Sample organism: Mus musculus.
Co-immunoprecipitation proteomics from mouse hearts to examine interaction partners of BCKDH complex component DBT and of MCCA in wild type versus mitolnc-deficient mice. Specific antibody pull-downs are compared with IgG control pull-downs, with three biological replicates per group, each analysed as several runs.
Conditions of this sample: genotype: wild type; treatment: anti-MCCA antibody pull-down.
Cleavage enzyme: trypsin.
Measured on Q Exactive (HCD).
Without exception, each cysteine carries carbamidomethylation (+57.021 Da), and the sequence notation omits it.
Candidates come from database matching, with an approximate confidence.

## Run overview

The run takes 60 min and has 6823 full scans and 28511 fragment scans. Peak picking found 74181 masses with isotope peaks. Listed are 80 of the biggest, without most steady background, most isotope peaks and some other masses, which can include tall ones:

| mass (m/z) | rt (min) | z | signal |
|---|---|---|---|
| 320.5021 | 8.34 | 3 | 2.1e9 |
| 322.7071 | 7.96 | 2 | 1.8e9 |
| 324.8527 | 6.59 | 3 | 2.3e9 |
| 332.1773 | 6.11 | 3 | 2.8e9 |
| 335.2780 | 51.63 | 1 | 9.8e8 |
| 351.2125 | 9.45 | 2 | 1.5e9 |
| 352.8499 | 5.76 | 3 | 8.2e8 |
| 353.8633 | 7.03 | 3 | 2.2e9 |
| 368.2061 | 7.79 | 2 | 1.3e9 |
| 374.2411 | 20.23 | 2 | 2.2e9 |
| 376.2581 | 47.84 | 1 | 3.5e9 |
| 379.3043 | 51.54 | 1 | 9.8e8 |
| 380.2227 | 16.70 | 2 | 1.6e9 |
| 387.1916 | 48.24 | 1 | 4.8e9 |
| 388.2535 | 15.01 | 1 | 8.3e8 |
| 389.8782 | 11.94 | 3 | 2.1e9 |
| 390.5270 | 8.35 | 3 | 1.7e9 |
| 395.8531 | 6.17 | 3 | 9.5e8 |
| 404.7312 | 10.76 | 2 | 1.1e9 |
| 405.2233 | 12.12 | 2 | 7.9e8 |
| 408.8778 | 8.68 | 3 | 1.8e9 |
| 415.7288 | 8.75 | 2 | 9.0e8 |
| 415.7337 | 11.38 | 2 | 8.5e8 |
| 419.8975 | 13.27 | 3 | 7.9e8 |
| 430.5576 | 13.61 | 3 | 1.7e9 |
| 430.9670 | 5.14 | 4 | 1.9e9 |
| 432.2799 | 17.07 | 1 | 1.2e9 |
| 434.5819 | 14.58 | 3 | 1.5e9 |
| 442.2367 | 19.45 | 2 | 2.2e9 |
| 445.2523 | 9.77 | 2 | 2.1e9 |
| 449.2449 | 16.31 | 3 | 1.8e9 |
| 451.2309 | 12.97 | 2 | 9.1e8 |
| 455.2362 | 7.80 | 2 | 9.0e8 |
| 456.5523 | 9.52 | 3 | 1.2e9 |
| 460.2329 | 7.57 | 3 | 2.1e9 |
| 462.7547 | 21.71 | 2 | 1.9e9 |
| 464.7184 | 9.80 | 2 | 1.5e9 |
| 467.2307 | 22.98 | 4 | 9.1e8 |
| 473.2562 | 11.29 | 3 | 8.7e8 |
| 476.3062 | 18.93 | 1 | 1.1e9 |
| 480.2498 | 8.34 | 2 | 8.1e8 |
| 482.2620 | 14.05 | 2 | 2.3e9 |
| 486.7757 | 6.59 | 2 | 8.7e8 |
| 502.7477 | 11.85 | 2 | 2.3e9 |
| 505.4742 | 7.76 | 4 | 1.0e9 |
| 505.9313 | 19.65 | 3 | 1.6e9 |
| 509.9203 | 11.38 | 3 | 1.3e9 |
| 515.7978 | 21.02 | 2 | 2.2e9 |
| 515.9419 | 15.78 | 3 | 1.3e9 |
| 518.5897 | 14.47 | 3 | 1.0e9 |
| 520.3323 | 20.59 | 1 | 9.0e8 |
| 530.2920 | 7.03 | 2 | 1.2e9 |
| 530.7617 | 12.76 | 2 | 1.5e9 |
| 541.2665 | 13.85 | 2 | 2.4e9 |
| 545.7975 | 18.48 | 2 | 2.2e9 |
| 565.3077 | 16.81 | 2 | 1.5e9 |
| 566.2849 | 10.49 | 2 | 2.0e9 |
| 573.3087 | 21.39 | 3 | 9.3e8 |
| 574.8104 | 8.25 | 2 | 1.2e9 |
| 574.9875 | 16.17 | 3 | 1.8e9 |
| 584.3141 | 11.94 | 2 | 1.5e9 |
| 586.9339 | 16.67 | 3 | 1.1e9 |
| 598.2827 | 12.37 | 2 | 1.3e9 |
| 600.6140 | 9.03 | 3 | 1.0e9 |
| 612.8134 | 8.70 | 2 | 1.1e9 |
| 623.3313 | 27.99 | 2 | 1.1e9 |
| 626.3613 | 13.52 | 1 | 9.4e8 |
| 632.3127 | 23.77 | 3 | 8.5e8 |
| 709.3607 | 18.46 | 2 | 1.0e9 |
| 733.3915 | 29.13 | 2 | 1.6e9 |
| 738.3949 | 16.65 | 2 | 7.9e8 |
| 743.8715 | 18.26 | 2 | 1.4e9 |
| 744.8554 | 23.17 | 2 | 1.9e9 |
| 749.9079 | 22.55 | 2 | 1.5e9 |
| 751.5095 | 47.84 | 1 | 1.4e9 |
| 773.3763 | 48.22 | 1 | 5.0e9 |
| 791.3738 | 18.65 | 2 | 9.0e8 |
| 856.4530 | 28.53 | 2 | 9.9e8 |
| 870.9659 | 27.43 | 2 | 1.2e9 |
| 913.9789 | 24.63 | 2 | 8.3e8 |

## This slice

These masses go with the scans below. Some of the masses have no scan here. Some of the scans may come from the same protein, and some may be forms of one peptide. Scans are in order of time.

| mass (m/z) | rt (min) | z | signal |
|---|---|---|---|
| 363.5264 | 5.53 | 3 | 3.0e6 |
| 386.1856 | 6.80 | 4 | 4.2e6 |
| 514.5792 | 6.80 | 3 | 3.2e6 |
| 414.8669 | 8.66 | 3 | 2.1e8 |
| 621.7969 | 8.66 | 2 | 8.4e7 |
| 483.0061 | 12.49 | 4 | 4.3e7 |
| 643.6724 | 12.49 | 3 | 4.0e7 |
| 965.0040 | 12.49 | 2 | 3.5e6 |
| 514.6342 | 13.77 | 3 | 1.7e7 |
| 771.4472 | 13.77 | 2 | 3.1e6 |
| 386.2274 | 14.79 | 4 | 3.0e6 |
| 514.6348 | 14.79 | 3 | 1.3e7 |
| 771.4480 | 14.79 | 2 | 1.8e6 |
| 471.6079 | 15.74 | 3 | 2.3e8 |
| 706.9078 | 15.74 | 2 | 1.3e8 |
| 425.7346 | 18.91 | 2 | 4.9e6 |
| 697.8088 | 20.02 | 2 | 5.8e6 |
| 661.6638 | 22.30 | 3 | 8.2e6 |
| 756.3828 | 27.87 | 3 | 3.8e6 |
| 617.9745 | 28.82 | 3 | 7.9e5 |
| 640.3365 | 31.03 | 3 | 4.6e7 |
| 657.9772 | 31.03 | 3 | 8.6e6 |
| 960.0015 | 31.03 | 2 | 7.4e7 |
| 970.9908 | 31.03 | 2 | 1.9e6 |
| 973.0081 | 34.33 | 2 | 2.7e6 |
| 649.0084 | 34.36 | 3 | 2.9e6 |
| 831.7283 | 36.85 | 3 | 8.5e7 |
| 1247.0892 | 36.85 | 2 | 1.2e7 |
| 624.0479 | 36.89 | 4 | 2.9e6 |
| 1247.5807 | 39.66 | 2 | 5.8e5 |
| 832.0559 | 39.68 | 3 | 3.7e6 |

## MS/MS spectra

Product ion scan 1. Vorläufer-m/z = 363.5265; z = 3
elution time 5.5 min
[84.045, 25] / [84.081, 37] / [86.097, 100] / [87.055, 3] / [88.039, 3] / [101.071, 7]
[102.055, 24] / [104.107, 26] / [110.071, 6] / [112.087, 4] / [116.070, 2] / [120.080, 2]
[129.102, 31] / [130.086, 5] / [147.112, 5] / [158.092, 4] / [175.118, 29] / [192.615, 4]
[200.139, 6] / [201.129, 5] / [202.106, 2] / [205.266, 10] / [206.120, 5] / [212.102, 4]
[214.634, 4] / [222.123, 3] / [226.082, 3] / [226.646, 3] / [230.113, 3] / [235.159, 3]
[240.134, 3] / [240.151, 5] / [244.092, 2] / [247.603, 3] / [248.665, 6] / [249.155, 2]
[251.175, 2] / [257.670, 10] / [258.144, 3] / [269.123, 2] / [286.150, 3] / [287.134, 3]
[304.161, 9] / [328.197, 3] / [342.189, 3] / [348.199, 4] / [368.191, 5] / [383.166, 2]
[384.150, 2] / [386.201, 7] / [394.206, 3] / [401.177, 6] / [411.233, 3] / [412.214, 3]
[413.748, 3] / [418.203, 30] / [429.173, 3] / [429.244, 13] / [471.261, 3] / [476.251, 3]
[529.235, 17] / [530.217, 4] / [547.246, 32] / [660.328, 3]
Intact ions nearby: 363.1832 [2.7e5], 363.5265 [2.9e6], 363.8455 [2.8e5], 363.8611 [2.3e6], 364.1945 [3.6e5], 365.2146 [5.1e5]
Assignment: AKQTLENER
ID confidence: high
Runners-up: nothing close
From: Myosin-9 (Myh9, Q8VDD5)
What each peak is: 84.05 [E-H2O immonium], 84.08 [K-NH3 immonium], 86.10 [L/I immonium], 87.06 [N immonium], 101.07 [Q immonium], 102.06 [E immonium], 112.09 [R-NH3 immonium], 158.09 [y1-NH3], 175.12 [y1], 200.14 [b2], 206.12 [b4-H2O++], 212.10 [int(QT-H2O)], 226.08 [int(EN-H2O)], 230.11 [int(QT)], 244.09 [int(EN)], 286.15 [y2-H2O], 287.13 [y2-NH3], 304.16 [y2], 328.20 [b3], 401.18 [y3-NH3], 411.23 [b4-H2O], 412.21 [b4-NH3], 418.20 [y3], 429.24 [b4], 529.24 [y4-H2O], 530.22 [y4-NH3], 547.25 [y4], 660.33 [y5]

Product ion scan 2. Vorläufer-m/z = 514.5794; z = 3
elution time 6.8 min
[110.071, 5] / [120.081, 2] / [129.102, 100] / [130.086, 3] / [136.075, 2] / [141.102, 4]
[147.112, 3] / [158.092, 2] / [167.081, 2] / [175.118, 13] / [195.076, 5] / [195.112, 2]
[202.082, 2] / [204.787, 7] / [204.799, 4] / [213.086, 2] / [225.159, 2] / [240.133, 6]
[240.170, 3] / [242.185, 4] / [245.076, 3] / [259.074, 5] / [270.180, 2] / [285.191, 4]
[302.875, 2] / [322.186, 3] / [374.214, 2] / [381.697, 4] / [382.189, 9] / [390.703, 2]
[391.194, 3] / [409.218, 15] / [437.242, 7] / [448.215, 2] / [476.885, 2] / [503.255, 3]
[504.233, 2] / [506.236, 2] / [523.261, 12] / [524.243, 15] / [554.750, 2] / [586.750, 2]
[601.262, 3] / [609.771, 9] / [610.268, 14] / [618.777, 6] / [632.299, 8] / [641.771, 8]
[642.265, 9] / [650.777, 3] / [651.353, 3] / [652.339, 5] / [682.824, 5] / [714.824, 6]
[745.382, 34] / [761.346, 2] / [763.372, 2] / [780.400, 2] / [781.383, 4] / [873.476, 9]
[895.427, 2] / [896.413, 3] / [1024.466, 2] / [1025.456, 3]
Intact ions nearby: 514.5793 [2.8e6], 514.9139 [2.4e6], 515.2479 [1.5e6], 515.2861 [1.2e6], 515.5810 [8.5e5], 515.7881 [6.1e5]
Assignment: LKQM(ox)EDEKN(deam)SFR
ID confidence: high
Runners-up: nothing close
From: Myosin-9 (Myh9, Q8VDD5)
What each peak is: 120.08 [F immonium], 158.09 [y1-NH3], 175.12 [y1], 225.16 [b2-NH3], 242.19 [b2], 322.19 [y2], 382.19 [y6-H2O++], 391.19 [y6++], 409.22 [y3], 476.89 [y11+++], 506.24 [y4-H2O], 524.24 [y4], 554.75 [y9-CH4SO++], 586.75 [y9++], 618.78 [y10-CH4SO++], 641.77 [y10-H2O++], 642.27 [y10-NH3++], 650.78 [y10++], 652.34 [y5], 682.82 [y11-CH4SO++], 714.82 [y11++], 761.35 [b6], 763.37 [y6-H2O], 781.38 [y6], 896.41 [y7], 1025.46 [y8]

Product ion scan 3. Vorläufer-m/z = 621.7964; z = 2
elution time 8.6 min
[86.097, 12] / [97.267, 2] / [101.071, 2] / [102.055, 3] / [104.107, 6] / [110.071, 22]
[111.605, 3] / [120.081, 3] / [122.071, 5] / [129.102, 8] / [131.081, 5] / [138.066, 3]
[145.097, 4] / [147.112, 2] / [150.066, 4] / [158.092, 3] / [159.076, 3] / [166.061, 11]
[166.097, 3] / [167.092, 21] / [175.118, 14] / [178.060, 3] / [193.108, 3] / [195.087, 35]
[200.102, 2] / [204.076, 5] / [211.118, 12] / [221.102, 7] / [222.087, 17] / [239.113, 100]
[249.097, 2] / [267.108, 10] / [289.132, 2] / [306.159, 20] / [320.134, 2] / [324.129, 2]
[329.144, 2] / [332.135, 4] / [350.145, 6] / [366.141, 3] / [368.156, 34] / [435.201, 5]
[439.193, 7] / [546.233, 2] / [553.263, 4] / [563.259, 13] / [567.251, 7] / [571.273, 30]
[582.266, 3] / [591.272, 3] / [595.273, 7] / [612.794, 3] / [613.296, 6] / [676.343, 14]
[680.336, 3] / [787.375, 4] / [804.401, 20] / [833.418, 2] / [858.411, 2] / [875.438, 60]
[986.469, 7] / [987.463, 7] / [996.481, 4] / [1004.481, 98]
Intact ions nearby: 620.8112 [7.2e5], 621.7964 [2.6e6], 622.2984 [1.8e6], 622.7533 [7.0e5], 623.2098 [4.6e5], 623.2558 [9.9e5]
Assignment: THEAQIQEMR
ID confidence: high
Runners-up: nothing close
From: Myosin-9 (Myh9, Q8VDD5)
What each peak is: 86.10 [L/I immonium], 101.07 [Q immonium], 102.06 [E immonium], 110.07 [H immonium], 158.09 [y1-NH3], 175.12 [y1], 200.10 [int(AQ)], 211.12 [a2], 221.10 [b2-H2O], 239.11 [b2], 249.10 [int(HE-H2O)], 267.11 [int(HE)], 289.13 [y2-NH3], 306.16 [y2], 329.14 [int(EAQ)], 350.15 [b3-H2O], 368.16 [b3], 435.20 [y3], 439.19 [b4], 546.23 [y4-NH3], 563.26 [y4], 567.25 [b5], 571.27 [y9++], 612.79 [parent-H2O++], 676.34 [y5], 680.34 [b6], 787.38 [y6-NH3], 804.40 [y6], 858.41 [y7-NH3], 875.44 [y7], 986.47 [y8-H2O], 987.46 [y8-NH3], 1004.48 [y8]

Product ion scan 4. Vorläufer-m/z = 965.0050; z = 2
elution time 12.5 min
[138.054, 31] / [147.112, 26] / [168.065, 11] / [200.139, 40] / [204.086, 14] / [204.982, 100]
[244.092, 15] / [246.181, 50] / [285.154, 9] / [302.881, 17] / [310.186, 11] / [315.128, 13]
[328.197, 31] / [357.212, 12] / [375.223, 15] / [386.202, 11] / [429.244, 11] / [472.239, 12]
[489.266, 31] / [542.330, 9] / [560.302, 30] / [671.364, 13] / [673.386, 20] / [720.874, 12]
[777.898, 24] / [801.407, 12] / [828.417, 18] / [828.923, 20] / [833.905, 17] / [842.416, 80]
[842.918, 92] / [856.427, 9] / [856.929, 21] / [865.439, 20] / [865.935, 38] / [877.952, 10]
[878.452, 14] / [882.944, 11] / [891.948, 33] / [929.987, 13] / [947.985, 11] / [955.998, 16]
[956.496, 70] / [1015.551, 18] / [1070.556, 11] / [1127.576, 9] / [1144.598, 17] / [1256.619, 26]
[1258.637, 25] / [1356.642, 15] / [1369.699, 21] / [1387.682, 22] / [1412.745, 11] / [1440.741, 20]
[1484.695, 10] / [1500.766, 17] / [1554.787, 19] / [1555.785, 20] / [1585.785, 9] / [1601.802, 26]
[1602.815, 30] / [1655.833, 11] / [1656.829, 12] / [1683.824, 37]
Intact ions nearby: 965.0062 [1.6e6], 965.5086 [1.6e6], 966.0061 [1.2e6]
Relative to scan 1, the neutral mass is about 840.44 Da heavier. Recurring here: scan 1's b2, b3 and b4. Moved by the same mass: that scan's y1 to 1015.55 (y9 here), y2 to 1144.60 (y10 here), y3 to 1258.64 (y11 here), y4 to 1387.68 (y12 here), y5 to 1500.77 (y13 here).
Assignment: AKQTLENERGELANEVK
ID confidence: high
Runners-up: nothing close
From: Myosin-9 (Myh9, Q8VDD5)
What each peak is: 147.11 [y1], 200.14 [b2], 244.09 [int(EN)], 246.18 [y2], 310.19 [b3-H2O], 315.13 [int(ANE)], 328.20 [b3], 357.21 [y3-H2O], 375.22 [y3], 429.24 [b4], 472.24 [y4-NH3], 489.27 [y4], 542.33 [b5], 560.30 [y5], 671.36 [b6], 673.39 [y6], 720.87 [b13++], 777.90 [b14++], 801.41 [y14++], 833.91 [b15-NH3++], 842.42 [b15++], 842.92 [b15++ isotope], 856.43 [y15-H2O++], 856.93 [y15-NH3++], 865.44 [y15++], 865.94 [y15++ isotope], 882.94 [b16-H2O++], 891.95 [b16++], 956.00 [parent-H2O++], 956.50 [parent-NH3++], 1015.55 [y9], 1070.56 [b9], 1127.58 [b10], 1144.60 [y10], 1256.62 [b11], 1258.64 [y11], 1369.70 [b12], 1387.68 [y12], 1412.75 [a13], 1440.74 [b13], 1500.77 [y13], 1554.79 [b14], 1555.79 [b14 isotope], 1601.80 [y14], 1602.82 [y14 isotope], 1655.83 [a15], 1656.83 [a15 isotope], 1683.82 [b15]

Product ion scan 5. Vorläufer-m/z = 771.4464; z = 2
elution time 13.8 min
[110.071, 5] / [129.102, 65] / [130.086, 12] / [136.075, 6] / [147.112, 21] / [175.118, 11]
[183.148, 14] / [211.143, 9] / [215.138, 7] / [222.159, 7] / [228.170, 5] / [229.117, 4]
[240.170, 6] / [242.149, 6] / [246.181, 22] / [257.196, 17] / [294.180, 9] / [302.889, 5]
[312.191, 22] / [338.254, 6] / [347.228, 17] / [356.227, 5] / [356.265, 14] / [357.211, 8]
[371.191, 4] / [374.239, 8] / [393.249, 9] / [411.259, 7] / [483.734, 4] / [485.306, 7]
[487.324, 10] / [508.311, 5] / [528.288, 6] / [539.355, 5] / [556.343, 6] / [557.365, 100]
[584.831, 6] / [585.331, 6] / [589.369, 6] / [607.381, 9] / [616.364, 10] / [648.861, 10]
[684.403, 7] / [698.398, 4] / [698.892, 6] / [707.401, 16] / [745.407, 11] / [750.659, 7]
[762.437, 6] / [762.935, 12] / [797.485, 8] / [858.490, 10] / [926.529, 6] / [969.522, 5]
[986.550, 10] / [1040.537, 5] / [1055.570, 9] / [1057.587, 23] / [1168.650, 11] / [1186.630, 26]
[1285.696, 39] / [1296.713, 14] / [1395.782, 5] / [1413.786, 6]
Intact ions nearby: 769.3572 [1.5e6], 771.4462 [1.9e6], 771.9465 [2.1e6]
Assignment: KKVEAQLQ(deam)ELQVK
ID confidence: high
Runners-up: nothing close
From: Myosin-9 (Myh9, Q8VDD5)
What each peak is: 129.10 [y1-H2O], 130.09 [y1-NH3], 147.11 [y1], 228.17 [y2-H2O], 229.12 [int(VE)], 240.17 [b2-NH3], 242.15 [int(QL)], 246.18 [y2], 257.20 [b2], 338.25 [b3-H2O], 356.23 [y3-H2O], 356.27 [b3], 357.21 [y3-NH3], 371.19 [int(QLQ(deam))], 374.24 [y3], 485.31 [b4], 487.32 [y4], 528.29 [b9++], 556.34 [b5], 584.83 [b10++], 585.33 [b10++ isotope], 616.36 [y5], 648.86 [b11++], 684.40 [b6], 698.40 [b12++], 698.89 [y12-NH3++], 707.40 [y12++], 745.41 [y6], 762.44 [parent-H2O++], 762.94 [parent-NH3++], 797.49 [b7], 858.49 [y7], 926.53 [b8], 969.52 [y8-NH3], 986.55 [y8], 1055.57 [b9], 1057.59 [y9], 1168.65 [b10], 1186.63 [y10], 1285.70 [y11], 1296.71 [b11], 1395.78 [b12], 1413.79 [y12]

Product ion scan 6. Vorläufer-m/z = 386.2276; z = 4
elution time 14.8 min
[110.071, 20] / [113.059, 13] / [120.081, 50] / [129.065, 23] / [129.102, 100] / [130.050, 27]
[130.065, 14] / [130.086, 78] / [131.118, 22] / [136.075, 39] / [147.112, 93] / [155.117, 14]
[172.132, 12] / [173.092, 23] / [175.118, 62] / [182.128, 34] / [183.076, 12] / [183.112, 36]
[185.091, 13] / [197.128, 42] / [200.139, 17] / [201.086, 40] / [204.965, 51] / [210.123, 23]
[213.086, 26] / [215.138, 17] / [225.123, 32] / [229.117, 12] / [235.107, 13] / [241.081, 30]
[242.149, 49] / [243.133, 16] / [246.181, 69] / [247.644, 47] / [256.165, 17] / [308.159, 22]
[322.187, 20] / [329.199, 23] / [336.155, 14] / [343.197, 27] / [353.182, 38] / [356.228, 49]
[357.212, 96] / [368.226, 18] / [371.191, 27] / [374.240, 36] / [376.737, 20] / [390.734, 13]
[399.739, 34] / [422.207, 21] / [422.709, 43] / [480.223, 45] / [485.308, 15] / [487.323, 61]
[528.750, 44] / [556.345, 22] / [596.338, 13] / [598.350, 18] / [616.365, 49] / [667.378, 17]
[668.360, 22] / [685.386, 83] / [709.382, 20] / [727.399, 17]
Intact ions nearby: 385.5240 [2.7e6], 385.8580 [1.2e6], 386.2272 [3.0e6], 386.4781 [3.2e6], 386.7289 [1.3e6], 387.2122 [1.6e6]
Same neutral mass as scan 5, in a different charge state. A modification may sit on another residue here, which would move the fragments between the two sites. The peaks in common include scan 5's b4, b5, y1, y2, y3, y4 and y5.
Assignment: KKVEAQ(deam)LQELQVK
ID confidence: high
Runners-up: nothing close
From: Myosin-9 (Myh9, Q8VDD5)
What each peak is: 129.10 [b2++], 130.09 [y1-NH3], 147.11 [y1], 173.09 [int(EA-CO)], 183.08 [int(EA-H2O)], 201.09 [int(EA)], 215.14 [int(Q(deam)L-CO)], 229.12 [int(VE)], 242.15 [int(LQ)], 243.13 [int(Q(deam)L)], 246.18 [y2], 343.20 [b6++], 356.23 [y3-H2O], 357.21 [y3-NH3], 371.19 [int(Q(deam)LQ)], 374.24 [y3], 390.73 [b7-H2O++], 399.74 [b7++], 485.31 [b4], 487.32 [y4], 556.35 [b5], 598.35 [y5-H2O], 616.37 [y5], 667.38 [b6-H2O], 668.36 [b6-NH3], 685.39 [b6], 727.40 [y6-NH3]

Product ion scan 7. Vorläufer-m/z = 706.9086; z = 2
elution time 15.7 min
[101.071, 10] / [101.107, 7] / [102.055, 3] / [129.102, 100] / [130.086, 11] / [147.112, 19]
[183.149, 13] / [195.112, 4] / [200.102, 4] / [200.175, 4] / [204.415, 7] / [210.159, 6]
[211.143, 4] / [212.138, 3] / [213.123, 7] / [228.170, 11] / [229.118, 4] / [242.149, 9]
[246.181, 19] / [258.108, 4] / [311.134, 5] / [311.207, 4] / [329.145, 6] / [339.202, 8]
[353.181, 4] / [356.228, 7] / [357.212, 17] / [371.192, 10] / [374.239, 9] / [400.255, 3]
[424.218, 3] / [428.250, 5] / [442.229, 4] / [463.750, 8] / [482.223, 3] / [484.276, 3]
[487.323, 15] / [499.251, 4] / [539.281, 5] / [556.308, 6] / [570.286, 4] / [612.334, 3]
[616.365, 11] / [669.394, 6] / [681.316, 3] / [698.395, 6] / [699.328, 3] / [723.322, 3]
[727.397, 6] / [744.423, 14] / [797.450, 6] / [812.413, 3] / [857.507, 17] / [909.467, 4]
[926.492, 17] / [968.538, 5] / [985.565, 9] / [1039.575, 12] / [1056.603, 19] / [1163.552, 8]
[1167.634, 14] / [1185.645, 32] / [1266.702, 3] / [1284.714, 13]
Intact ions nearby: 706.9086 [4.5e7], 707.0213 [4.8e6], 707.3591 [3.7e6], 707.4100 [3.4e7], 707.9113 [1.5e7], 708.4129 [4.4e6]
Relative to scan 5, the neutral mass is about 129.08 Da lighter. Recurring here: scan 5's y1, y2, y3, y4 and y5. Moved by the same mass, divided by the ion's charge: that scan's b8 to 797.45 (b7 here), b9 to 926.49 (b8 here), b9++ to 463.75 (b8++ here), b10 to 1039.58 (b9 here), b11 to 1167.63 (b10 here).
Assignment: KVEAQLQELQVK
ID confidence: high
Runners-up: nothing close
From: Myosin-9 (Myh9, Q8VDD5)
What each peak is: 101.07 [Q immonium], 101.11 [a1], 102.06 [E immonium], 129.10 [y1-H2O], 130.09 [y1-NH3], 147.11 [y1], 200.10 [int(AQ)], 200.18 [a2], 210.16 [b2-H2O], 211.14 [b2-NH3], 228.17 [b2], 229.12 [int(VE)], 242.15 [int(QL)], 246.18 [y2], 258.11 [int(QE)], 311.13 [int(EAQ-H2O)], 329.15 [int(EAQ)], 339.20 [b3-H2O], 353.18 [int(LQE-H2O)], 356.23 [y3-H2O], 357.21 [b3], 371.19 [int(LQE)], 374.24 [y3], 400.26 [a4], 428.25 [b4], 442.23 [int(EAQL)], 463.75 [b8++], 484.28 [y8-H2O++], 487.32 [y4], 499.25 [int(QLQE)], 539.28 [b5-NH3], 556.31 [b5], 616.37 [y5], 669.39 [b6], 698.40 [parent-NH3++], 727.40 [y6-NH3], 744.42 [y6], 797.45 [b7], 857.51 [y7], 909.47 [b8-NH3], 926.49 [b8], 968.54 [y8-NH3], 985.57 [y8], 1039.58 [b9], 1056.60 [y9], 1167.63 [b10], 1185.65 [y10], 1266.70 [b11], 1284.71 [y11]

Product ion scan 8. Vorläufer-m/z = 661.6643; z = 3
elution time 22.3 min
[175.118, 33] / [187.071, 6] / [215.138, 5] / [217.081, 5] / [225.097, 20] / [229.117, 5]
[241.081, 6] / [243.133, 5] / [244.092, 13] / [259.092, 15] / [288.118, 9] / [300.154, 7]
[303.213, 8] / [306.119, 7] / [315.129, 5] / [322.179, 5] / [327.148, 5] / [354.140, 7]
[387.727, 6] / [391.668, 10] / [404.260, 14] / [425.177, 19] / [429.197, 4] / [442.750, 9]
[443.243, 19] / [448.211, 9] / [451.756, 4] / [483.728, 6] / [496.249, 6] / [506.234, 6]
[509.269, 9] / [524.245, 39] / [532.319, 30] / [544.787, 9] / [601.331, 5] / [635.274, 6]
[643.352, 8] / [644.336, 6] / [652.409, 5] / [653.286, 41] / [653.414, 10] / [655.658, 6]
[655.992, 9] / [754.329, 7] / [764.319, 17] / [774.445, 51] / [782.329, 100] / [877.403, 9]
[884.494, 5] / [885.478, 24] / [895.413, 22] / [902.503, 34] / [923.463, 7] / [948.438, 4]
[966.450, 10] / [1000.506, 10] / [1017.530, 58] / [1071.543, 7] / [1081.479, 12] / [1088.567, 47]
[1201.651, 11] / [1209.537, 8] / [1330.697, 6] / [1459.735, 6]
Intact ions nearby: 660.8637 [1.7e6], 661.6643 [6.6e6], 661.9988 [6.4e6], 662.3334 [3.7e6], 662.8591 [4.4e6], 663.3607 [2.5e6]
Assignment: HSQ(deam)AVEELADQLEQTKR
ID confidence: high
Runners-up: nothing close
From: Myosin-9 (Myh9, Q8VDD5)
What each peak is: 175.12 [y1], 187.07 [int(AD)], 215.14 [int(EL-CO)], 217.08 [int(SQ(deam))], 225.10 [b2], 229.12 [int(VE)], 241.08 [int(EE-H2O)], 243.13 [int(EL)], 244.09 [int(DQ)], 259.09 [int(EE)], 288.12 [int(SQ(deam)A)], 300.15 [int(Q(deam)AV)], 303.21 [y2], 315.13 [int(ADQ)], 322.18 [y5-H2O++], 327.15 [b6++], 354.14 [b3], 387.73 [y6++], 391.67 [b7++], 404.26 [y3], 425.18 [b4], 429.20 [int(Q(deam)AVE)], 442.75 [y7-H2O++], 443.24 [y7-NH3++], 448.21 [b8++], 451.76 [y7++], 483.73 [b9++], 496.25 [a5], 506.23 [b5-H2O], 509.27 [y8++], 524.25 [b5], 532.32 [y4], 544.79 [y9++], 601.33 [y10++], 635.27 [b6-H2O], 643.35 [y5-H2O], 644.34 [y5-NH3], 653.29 [b6], 655.66 [parent-H2O+++], 655.99 [parent-NH3+++], 764.32 [b7-H2O], 774.45 [y6], 782.33 [b7], 877.40 [b8-H2O], 884.49 [y7-H2O], 885.48 [y7-NH3], 895.41 [b8], 902.50 [y7], 923.46 [y16++], 948.44 [b9-H2O], 966.45 [b9], 1000.51 [y8-NH3], 1017.53 [y8], 1071.54 [y9-NH3], 1081.48 [b10], 1088.57 [y9], 1201.65 [y10], 1209.54 [b11], 1330.70 [y11], 1459.74 [y12]

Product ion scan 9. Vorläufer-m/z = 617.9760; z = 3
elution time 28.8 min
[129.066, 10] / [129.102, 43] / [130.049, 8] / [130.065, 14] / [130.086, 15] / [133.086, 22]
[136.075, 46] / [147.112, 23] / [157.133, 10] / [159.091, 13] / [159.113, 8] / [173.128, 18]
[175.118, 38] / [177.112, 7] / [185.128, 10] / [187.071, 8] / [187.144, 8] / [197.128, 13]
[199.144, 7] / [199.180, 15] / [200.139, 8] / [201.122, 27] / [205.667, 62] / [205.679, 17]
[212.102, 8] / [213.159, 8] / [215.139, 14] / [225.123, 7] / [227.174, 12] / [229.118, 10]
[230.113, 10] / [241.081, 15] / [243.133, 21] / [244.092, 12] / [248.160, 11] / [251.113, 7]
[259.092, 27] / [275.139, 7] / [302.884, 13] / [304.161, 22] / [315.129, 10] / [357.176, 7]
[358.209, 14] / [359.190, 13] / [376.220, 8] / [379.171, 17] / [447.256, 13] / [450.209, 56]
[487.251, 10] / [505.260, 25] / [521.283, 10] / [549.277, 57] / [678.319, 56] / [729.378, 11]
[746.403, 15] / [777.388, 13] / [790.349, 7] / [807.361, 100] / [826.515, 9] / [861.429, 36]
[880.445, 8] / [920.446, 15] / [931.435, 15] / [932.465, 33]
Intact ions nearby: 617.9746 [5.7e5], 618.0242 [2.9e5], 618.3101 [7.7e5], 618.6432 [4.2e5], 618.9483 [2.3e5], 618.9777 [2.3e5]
Assignment: (+26)-HSQAVEELADQLEQTK
ID confidence: fairly high
Runners-up: nothing close
From: Myosin-9 (Myh9, Q8VDD5)
What each peak is: 129.10 [y1-H2O], 130.09 [y1-NH3], 147.11 [y1], 157.13 [int(LA-CO)], 185.13 [int(LA)], 187.07 [int(AD)], 201.12 [int(VE-CO)], 212.10 [int(QT-H2O)], 215.14 [int(EL-CO)], 225.12 [int(EL-H2O)], 229.12 [int(VE)], 230.11 [int(QT)], 241.08 [int(EE-H2O)], 243.13 [int(EL)], 244.09 [int(DQ)], 248.16 [y2], 251.11 [b2], 259.09 [int(EE)], 275.14 [b5++], 315.13 [int(ADQ)], 357.18 [int(DQL)], 358.21 [y3-H2O], 359.19 [y3-NH3], 376.22 [y3], 379.17 [b3], 450.21 [b4], 487.25 [y4-H2O], 505.26 [y4], 521.28 [a5], 549.28 [b5], 678.32 [b6], 729.38 [y6-NH3], 746.40 [y6], 807.36 [b7], 861.43 [y7], 920.45 [b8], 932.47 [y8]

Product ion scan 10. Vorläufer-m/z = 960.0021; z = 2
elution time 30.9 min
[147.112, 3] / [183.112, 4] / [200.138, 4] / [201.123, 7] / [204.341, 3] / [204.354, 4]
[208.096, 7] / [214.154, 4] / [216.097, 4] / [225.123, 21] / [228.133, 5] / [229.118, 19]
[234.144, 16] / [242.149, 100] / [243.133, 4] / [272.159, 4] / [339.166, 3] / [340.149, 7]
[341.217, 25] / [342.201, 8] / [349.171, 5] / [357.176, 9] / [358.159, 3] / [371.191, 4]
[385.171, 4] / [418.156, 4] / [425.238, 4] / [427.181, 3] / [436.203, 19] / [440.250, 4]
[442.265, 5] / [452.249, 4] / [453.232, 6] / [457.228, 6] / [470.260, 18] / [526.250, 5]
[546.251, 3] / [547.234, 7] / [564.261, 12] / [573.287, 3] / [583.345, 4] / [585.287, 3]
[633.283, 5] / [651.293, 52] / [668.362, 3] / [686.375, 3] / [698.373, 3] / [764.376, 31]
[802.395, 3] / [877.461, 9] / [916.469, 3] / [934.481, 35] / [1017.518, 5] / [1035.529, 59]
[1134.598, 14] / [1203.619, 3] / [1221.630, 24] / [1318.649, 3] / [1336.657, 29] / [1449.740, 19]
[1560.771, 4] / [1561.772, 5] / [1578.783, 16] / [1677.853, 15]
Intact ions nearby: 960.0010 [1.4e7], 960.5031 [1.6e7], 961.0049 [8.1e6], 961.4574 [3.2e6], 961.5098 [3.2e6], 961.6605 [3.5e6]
Assignment: LQVELDSVTGLLSQSDSK
ID confidence: high
Runners-up: nothing close
From: Myosin-9 (Myh9, Q8VDD5)
What each peak is: 147.11 [y1], 183.11 [int(VT-H2O)], 200.14 [int(QV-CO)], 201.12 [int(VT)], 214.15 [a2], 216.10 [int(SQ)], 225.12 [b2-NH3], 228.13 [int(QV)], 229.12 [int(VE)], 234.14 [y2], 242.15 [b2], 243.13 [int(EL)], 272.16 [int(TGL)], 339.17 [int(QVE-H2O)], 340.15 [int(ELD-H2O)], 341.22 [b3], 342.20 [int(VEL)], 349.17 [y3], 357.18 [int(QVE)], 358.16 [int(ELD)], 418.16 [int(SQSD)], 436.20 [y4], 442.27 [a4], 452.25 [b4-H2O], 453.23 [b4-NH3], 457.23 [int(VELD)], 470.26 [b4], 546.25 [y5-H2O], 547.23 [y5-NH3], 564.26 [y5], 583.35 [b5], 633.28 [y6-H2O], 651.29 [y6], 698.37 [b6], 764.38 [y7], 877.46 [y8], 916.47 [y9-H2O], 934.48 [y9], 1017.52 [y10-H2O], 1035.53 [y10], 1134.60 [y11], 1203.62 [y12-H2O], 1221.63 [y12], 1318.65 [y13-H2O], 1336.66 [y13], 1449.74 [y14], 1560.77 [y15-H2O], 1561.77 [y15-H2O isotope], 1578.78 [y15], 1677.85 [y16]

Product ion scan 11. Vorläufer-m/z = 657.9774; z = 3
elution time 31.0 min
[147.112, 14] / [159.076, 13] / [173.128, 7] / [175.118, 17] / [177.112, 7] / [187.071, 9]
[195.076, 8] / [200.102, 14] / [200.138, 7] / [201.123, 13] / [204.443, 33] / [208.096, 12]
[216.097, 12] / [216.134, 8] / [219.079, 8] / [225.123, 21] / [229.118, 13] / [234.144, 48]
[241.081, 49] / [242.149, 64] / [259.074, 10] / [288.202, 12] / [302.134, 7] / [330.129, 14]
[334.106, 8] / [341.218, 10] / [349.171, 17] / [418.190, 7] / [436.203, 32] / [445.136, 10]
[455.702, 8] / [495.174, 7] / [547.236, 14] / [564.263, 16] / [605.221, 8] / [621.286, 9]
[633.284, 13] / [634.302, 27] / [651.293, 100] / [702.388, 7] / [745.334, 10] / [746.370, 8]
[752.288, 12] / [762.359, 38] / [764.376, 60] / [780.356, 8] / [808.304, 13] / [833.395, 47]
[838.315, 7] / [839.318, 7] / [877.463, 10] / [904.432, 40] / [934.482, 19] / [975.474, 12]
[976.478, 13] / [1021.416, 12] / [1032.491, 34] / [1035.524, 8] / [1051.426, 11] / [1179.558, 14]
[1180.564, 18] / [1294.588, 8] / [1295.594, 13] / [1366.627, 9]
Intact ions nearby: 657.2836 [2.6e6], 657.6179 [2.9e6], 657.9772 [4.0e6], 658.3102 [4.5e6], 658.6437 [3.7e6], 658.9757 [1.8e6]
Relative to scan 10, the neutral mass is about 52.92 Da heavier. The peaks in common include that scan's y3, y4, y5, y6, y7, y8, y9 and y10.
Assignment: LQVELDSVTGLLSQSDSK with an iron(III) ion in place of three protons (+52.911 Da); the site is not settled
ID confidence: fairly high
Runners-up: nothing close
From: Myosin-9 (Myh9, Q8VDD5)
What each peak is: 147.11 [y1], 159.08 [int(TG)], 173.13 [int(VT-CO)], 201.12 [int(VT)], 216.10 [int(SQ)], 216.13 [y2-H2O], 225.12 [b2-NH3], 229.12 [int(LD)], 234.14 [y2], 242.15 [b2], 302.13 [int(DSV)], 341.22 [b3], 349.17 [y3], 418.19 [y4-H2O], 436.20 [y4], 547.24 [y5-NH3], 564.26 [y5], 633.28 [y6-H2O], 651.29 [y6], 746.37 [y7-H2O], 764.38 [y7], 838.32 [b7], 877.46 [y8], 934.48 [y9], 1035.52 [y10]

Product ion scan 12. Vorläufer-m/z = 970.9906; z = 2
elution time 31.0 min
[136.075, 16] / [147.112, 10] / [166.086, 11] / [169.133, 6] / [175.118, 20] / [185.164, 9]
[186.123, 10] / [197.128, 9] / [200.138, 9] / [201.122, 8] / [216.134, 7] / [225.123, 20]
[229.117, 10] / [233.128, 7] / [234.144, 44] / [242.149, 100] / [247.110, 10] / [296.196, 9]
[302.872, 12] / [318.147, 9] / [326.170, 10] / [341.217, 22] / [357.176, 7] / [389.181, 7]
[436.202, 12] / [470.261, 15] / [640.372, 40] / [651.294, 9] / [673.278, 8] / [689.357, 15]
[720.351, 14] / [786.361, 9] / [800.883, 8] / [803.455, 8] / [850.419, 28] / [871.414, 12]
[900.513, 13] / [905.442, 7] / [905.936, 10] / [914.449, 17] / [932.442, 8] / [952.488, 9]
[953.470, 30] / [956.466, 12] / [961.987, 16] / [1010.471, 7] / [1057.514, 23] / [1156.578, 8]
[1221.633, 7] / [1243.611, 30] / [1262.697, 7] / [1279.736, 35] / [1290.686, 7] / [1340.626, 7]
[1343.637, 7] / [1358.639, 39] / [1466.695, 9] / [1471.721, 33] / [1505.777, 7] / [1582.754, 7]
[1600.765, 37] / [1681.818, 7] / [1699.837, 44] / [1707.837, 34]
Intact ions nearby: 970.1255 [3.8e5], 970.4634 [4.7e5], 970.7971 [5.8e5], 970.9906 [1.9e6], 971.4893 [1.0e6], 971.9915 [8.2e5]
Assignment: unknown

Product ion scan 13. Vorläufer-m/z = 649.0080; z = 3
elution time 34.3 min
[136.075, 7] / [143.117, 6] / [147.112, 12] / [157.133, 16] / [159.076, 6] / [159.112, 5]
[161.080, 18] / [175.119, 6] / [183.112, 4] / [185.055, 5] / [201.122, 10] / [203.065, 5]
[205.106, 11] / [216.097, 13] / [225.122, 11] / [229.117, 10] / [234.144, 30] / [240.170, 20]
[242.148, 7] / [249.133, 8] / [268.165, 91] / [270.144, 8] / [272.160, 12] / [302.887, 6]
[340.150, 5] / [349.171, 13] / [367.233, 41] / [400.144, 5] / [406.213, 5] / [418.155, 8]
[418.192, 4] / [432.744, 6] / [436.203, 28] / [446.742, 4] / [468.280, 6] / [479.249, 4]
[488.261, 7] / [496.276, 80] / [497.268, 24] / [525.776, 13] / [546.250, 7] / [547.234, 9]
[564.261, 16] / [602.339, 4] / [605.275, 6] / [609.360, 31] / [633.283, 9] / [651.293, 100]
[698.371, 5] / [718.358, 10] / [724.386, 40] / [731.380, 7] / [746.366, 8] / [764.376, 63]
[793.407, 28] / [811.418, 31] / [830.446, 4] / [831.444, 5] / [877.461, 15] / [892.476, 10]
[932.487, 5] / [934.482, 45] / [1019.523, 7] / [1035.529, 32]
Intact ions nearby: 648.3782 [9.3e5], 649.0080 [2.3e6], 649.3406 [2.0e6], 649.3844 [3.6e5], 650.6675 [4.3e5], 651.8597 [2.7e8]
Compared with scan 10, the neutral mass is about 26.01 Da heavier. Shared peaks include scan 10's y3, y4, y5, y6, y7, y8, y9 and y10. Shifted by that mass: scan 10's b2 to 268.17, b3 to 367.23, b4 to 496.28, b5 to 609.36, b6 to 724.39.
Assignment: (+26)-LQVELDSVTGLLSQSDSK
ID confidence: fairly high
Runners-up: nothing close
From: Myosin-9 (Myh9, Q8VDD5)
What each peak is: 147.11 [y1], 159.08 [int(TG)], 183.11 [int(VT-H2O)], 185.06 [int(DS-H2O)], 201.12 [int(VT)], 203.07 [int(DS)], 216.10 [int(SQ)], 229.12 [int(VE)], 234.14 [y2], 240.17 [a2], 268.17 [b2], 272.16 [int(TGL)], 349.17 [y3], 367.23 [b3], 418.16 [int(SQSD)], 418.19 [y4-H2O], 436.20 [y4], 468.28 [a4], 479.25 [b4-NH3], 496.28 [b4], 546.25 [y5-H2O], 547.23 [y5-NH3], 564.26 [y5], 609.36 [b5], 633.28 [y6-H2O], 651.29 [y6], 724.39 [b6], 746.37 [y7-H2O], 764.38 [y7], 793.41 [b7-H2O], 811.42 [b7], 877.46 [y8], 892.48 [b8-H2O], 934.48 [y9], 1035.53 [y10]

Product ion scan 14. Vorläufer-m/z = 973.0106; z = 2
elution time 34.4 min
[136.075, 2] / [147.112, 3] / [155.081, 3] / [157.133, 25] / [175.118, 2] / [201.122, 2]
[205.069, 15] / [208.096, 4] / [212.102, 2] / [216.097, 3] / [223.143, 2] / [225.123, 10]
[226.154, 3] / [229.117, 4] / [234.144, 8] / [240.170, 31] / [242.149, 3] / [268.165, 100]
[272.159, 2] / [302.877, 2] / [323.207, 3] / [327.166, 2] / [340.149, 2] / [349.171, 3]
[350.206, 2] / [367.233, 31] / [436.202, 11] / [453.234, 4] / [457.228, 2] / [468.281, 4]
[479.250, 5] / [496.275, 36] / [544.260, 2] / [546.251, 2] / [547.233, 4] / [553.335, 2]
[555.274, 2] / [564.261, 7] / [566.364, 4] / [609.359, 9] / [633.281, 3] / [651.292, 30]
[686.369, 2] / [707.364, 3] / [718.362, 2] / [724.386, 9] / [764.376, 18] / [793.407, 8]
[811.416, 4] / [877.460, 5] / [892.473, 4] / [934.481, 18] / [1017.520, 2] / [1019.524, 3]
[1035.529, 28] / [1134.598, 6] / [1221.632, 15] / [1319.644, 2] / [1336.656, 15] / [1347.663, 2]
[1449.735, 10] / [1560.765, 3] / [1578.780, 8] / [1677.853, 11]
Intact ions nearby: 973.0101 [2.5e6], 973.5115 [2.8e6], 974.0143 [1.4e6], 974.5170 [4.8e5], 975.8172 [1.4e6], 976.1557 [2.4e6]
The same neutral mass as scan 13, at another charge and at about the same time. The peaks in common include scan 13's y3, y4, y5, y6, y7, y8, y9 and y10.
Assignment: (+26)-LQVELDSVTGLLSQSDSK
ID confidence: medium
Runners-up: nothing close
From: Myosin-9 (Myh9, Q8VDD5), if the peptide is right
What each peak is: 147.11 [y1], 201.12 [int(VT)], 216.10 [int(SQ)], 229.12 [int(VE)], 234.14 [y2], 240.17 [a2], 268.17 [b2], 272.16 [int(TGL)], 349.17 [y3], 350.21 [b3-NH3], 367.23 [b3], 436.20 [y4], 457.23 [int(VELD)], 468.28 [a4], 479.25 [b4-NH3], 496.28 [b4], 546.25 [y5-H2O], 547.23 [y5-NH3], 564.26 [y5], 609.36 [b5], 633.28 [y6-H2O], 651.29 [y6], 707.36 [b6-NH3], 724.39 [b6], 764.38 [y7], 793.41 [b7-H2O], 811.42 [b7], 877.46 [y8], 892.47 [b8-H2O], 934.48 [y9], 1017.52 [y10-H2O], 1035.53 [y10], 1134.60 [y11], 1221.63 [y12], 1336.66 [y13], 1449.74 [y14], 1560.77 [y15-H2O], 1578.78 [y15], 1677.85 [y16]

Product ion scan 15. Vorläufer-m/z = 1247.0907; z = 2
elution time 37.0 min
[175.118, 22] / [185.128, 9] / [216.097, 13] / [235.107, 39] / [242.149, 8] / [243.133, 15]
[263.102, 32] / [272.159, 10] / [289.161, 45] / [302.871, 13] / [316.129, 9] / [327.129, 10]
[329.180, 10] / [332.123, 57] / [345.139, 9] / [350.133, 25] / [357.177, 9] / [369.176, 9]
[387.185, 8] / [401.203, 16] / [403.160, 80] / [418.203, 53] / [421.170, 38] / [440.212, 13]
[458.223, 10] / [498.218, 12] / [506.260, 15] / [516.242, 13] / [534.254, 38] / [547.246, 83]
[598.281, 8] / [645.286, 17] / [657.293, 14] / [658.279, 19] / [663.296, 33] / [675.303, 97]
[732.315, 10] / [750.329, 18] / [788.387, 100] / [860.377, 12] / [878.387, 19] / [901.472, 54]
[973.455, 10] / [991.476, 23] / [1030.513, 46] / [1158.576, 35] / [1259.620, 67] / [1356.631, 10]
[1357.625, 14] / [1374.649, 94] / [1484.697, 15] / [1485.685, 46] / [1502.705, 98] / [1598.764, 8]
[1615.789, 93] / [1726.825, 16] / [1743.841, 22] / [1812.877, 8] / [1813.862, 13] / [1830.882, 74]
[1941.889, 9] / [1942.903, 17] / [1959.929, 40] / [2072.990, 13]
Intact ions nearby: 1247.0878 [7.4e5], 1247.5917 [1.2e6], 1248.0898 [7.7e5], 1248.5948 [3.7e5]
Assignment: DFSALESQLQDTQELLQEENR
ID confidence: high
Runners-up: nothing close
From: Myosin-9 (Myh9, Q8VDD5)
What each peak is: 175.12 [y1], 185.13 [int(AL)], 216.10 [int(SQ)], 235.11 [a2], 242.15 [int(QL)], 243.13 [int(LE)], 263.10 [b2], 272.16 [int(SAL)], 289.16 [y2], 327.13 [int(ESQ-H2O)], 329.18 [int(SQL)], 332.12 [b3-H2O], 345.14 [int(ESQ)], 350.13 [b3], 357.18 [int(LQD)], 401.20 [int(SALE)], 403.16 [b4-H2O], 418.20 [y3], 421.17 [b4], 458.22 [int(LESQ)], 506.26 [a5], 516.24 [b5-H2O], 534.25 [b5], 547.25 [y4], 645.29 [b6-H2O], 657.29 [y5-H2O], 658.28 [y5-NH3], 663.30 [b6], 675.30 [y5], 732.32 [b7-H2O], 750.33 [b7], 788.39 [y6], 860.38 [b8-H2O], 878.39 [b8], 901.47 [y7], 973.46 [b9-H2O], 991.48 [b9], 1030.51 [y8], 1158.58 [y9], 1259.62 [y10], 1356.63 [y11-H2O], 1357.63 [y11-NH3], 1374.65 [y11], 1484.70 [y12-H2O], 1485.69 [y12-NH3], 1502.71 [y12], 1598.76 [y13-NH3], 1615.79 [y13], 1726.83 [y14-NH3], 1743.84 [y14], 1812.88 [y15-H2O], 1813.86 [y15-NH3], 1830.88 [y15], 1942.90 [y16-NH3], 1959.93 [y16], 2072.99 [y17]

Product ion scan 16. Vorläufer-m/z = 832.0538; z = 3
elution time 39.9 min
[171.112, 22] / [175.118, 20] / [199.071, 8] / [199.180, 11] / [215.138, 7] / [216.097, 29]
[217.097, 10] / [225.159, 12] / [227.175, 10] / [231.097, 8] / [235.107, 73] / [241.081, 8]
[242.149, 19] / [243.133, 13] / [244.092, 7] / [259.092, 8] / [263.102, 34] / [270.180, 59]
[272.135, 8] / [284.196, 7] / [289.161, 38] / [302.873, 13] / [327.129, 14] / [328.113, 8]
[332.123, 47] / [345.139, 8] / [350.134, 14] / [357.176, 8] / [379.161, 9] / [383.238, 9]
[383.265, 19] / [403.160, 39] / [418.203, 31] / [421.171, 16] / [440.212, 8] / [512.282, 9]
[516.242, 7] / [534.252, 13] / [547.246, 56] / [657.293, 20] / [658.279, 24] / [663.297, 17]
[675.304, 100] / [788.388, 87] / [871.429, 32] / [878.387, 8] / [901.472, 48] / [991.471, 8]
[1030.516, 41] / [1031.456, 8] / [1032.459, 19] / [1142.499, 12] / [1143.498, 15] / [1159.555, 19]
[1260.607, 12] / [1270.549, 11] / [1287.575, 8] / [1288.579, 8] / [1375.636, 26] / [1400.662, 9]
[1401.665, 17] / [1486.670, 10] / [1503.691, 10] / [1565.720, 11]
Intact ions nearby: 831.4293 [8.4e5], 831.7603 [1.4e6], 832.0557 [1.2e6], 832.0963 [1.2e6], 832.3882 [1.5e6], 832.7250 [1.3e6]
Against scan 15, this peptide measures about 0.97 Da heavier. Shared peaks include that scan's y1, y2, y3, y4, y5, y6, y7 and y8. Moved by the same mass: scan 15's y9 to 1159.56, y10 to 1260.61, y11 to 1375.64, y12 to 1503.69.
Assignment: DFSALESQLQDTQ(deam)ELLQEENR
ID confidence: high
Runners-up: nothing close
From: Myosin-9 (Myh9, Q8VDD5)
What each peak is: 175.12 [y1], 199.18 [int(LL-CO)], 215.14 [int(LE-CO)], 216.10 [int(SQ)], 227.18 [int(LL)], 231.10 [int(TQ(deam))], 235.11 [a2], 241.08 [int(Q(deam)E-H2O)], 242.15 [int(QL)], 243.13 [int(LE)], 244.09 [int(QD)], 259.09 [int(Q(deam)E)], 263.10 [b2], 272.14 [y2-NH3], 289.16 [y2], 327.13 [int(ESQ-H2O)], 332.12 [b3-H2O], 345.14 [int(ESQ)], 350.13 [b3], 357.18 [int(LQD)], 403.16 [b4-H2O], 418.20 [y3], 421.17 [b4], 516.24 [b5-H2O], 534.25 [b5], 547.25 [y4], 657.29 [y5-H2O], 658.28 [y5-NH3], 663.30 [b6], 675.30 [y5], 788.39 [y6], 878.39 [b8], 901.47 [y7], 991.47 [b9], 1030.52 [y8], 1159.56 [y9], 1260.61 [y10], 1375.64 [y11], 1486.67 [y12-NH3], 1503.69 [y12]

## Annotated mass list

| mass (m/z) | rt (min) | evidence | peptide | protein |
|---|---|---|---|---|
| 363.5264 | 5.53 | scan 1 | AKQTLENER | Myh9 |
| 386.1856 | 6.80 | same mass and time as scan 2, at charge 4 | LKQM(ox)EDEKN(deam)SFR | Myh9 |
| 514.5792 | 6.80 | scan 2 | LKQM(ox)EDEKN(deam)SFR | Myh9 |
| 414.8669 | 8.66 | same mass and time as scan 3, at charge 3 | THEAQIQEMR | Myh9 |
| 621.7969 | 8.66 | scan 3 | THEAQIQEMR | Myh9 |
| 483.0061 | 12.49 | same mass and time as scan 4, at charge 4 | AKQTLENERGELANEVK | Myh9 |
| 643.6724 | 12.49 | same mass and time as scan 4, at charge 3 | AKQTLENERGELANEVK | Myh9 |
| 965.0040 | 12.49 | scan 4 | AKQTLENERGELANEVK | Myh9 |
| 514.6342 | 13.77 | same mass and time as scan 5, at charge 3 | KKVEAQLQ(deam)ELQVK | Myh9 |
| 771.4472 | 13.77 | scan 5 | KKVEAQLQ(deam)ELQVK | Myh9 |
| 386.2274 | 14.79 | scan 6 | KKVEAQ(deam)LQELQVK | Myh9 |
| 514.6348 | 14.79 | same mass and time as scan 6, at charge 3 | KKVEAQ(deam)LQELQVK | Myh9 |
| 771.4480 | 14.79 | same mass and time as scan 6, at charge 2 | KKVEAQ(deam)LQELQVK | Myh9 |
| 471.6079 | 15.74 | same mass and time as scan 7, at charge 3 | KVEAQLQELQVK | Myh9 |
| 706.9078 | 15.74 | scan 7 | KVEAQLQELQVK | Myh9 |
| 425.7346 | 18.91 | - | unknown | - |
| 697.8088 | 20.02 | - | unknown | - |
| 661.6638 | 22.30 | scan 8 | HSQ(deam)AVEELADQLEQTKR | Myh9 |
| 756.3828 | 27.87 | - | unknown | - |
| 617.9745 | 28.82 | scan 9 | (+26)-HSQAVEELADQLEQTK | Myh9 |
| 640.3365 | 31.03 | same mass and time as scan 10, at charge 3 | LQVELDSVTGLLSQSDSK | Myh9 |
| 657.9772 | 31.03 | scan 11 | LQVELDSVTGLLSQSDSK and an iron(III) ion in place of three protons (+52.911 Da), position not fixed by the fragments | Myh9 |
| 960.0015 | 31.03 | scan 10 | LQVELDSVTGLLSQSDSK | Myh9 |
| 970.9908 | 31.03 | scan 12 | unknown | - |
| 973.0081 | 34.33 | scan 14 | (+26)-LQVELDSVTGLLSQSDSK (uncertain) | Myh9, if the peptide is right |
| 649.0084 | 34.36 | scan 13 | (+26)-LQVELDSVTGLLSQSDSK | Myh9 |
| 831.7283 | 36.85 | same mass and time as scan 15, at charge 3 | DFSALESQLQDTQELLQEENR | Myh9 |
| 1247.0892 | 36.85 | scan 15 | DFSALESQLQDTQELLQEENR | Myh9 |
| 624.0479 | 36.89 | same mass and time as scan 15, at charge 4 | DFSALESQLQDTQELLQEENR | Myh9 |
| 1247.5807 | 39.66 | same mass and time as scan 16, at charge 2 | DFSALESQLQDTQ(deam)ELLQEENR | Myh9 |
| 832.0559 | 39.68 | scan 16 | DFSALESQLQDTQ(deam)ELLQEENR | Myh9 |

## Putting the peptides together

- Scans 1, 2, 3, 4, 5, 6, 7, 8, 9, 10, 11, 13, 15 and 16: 10 peptides of Myosin-9 (Myh9, Q8VDD5). These scans cover residues 1182-1191, 1194-1210, 1218-1234, 1248-1260, 1278-1295, 1302-1322 and 1331-1342 of its 1960 residues. Scan 14 may belong here too.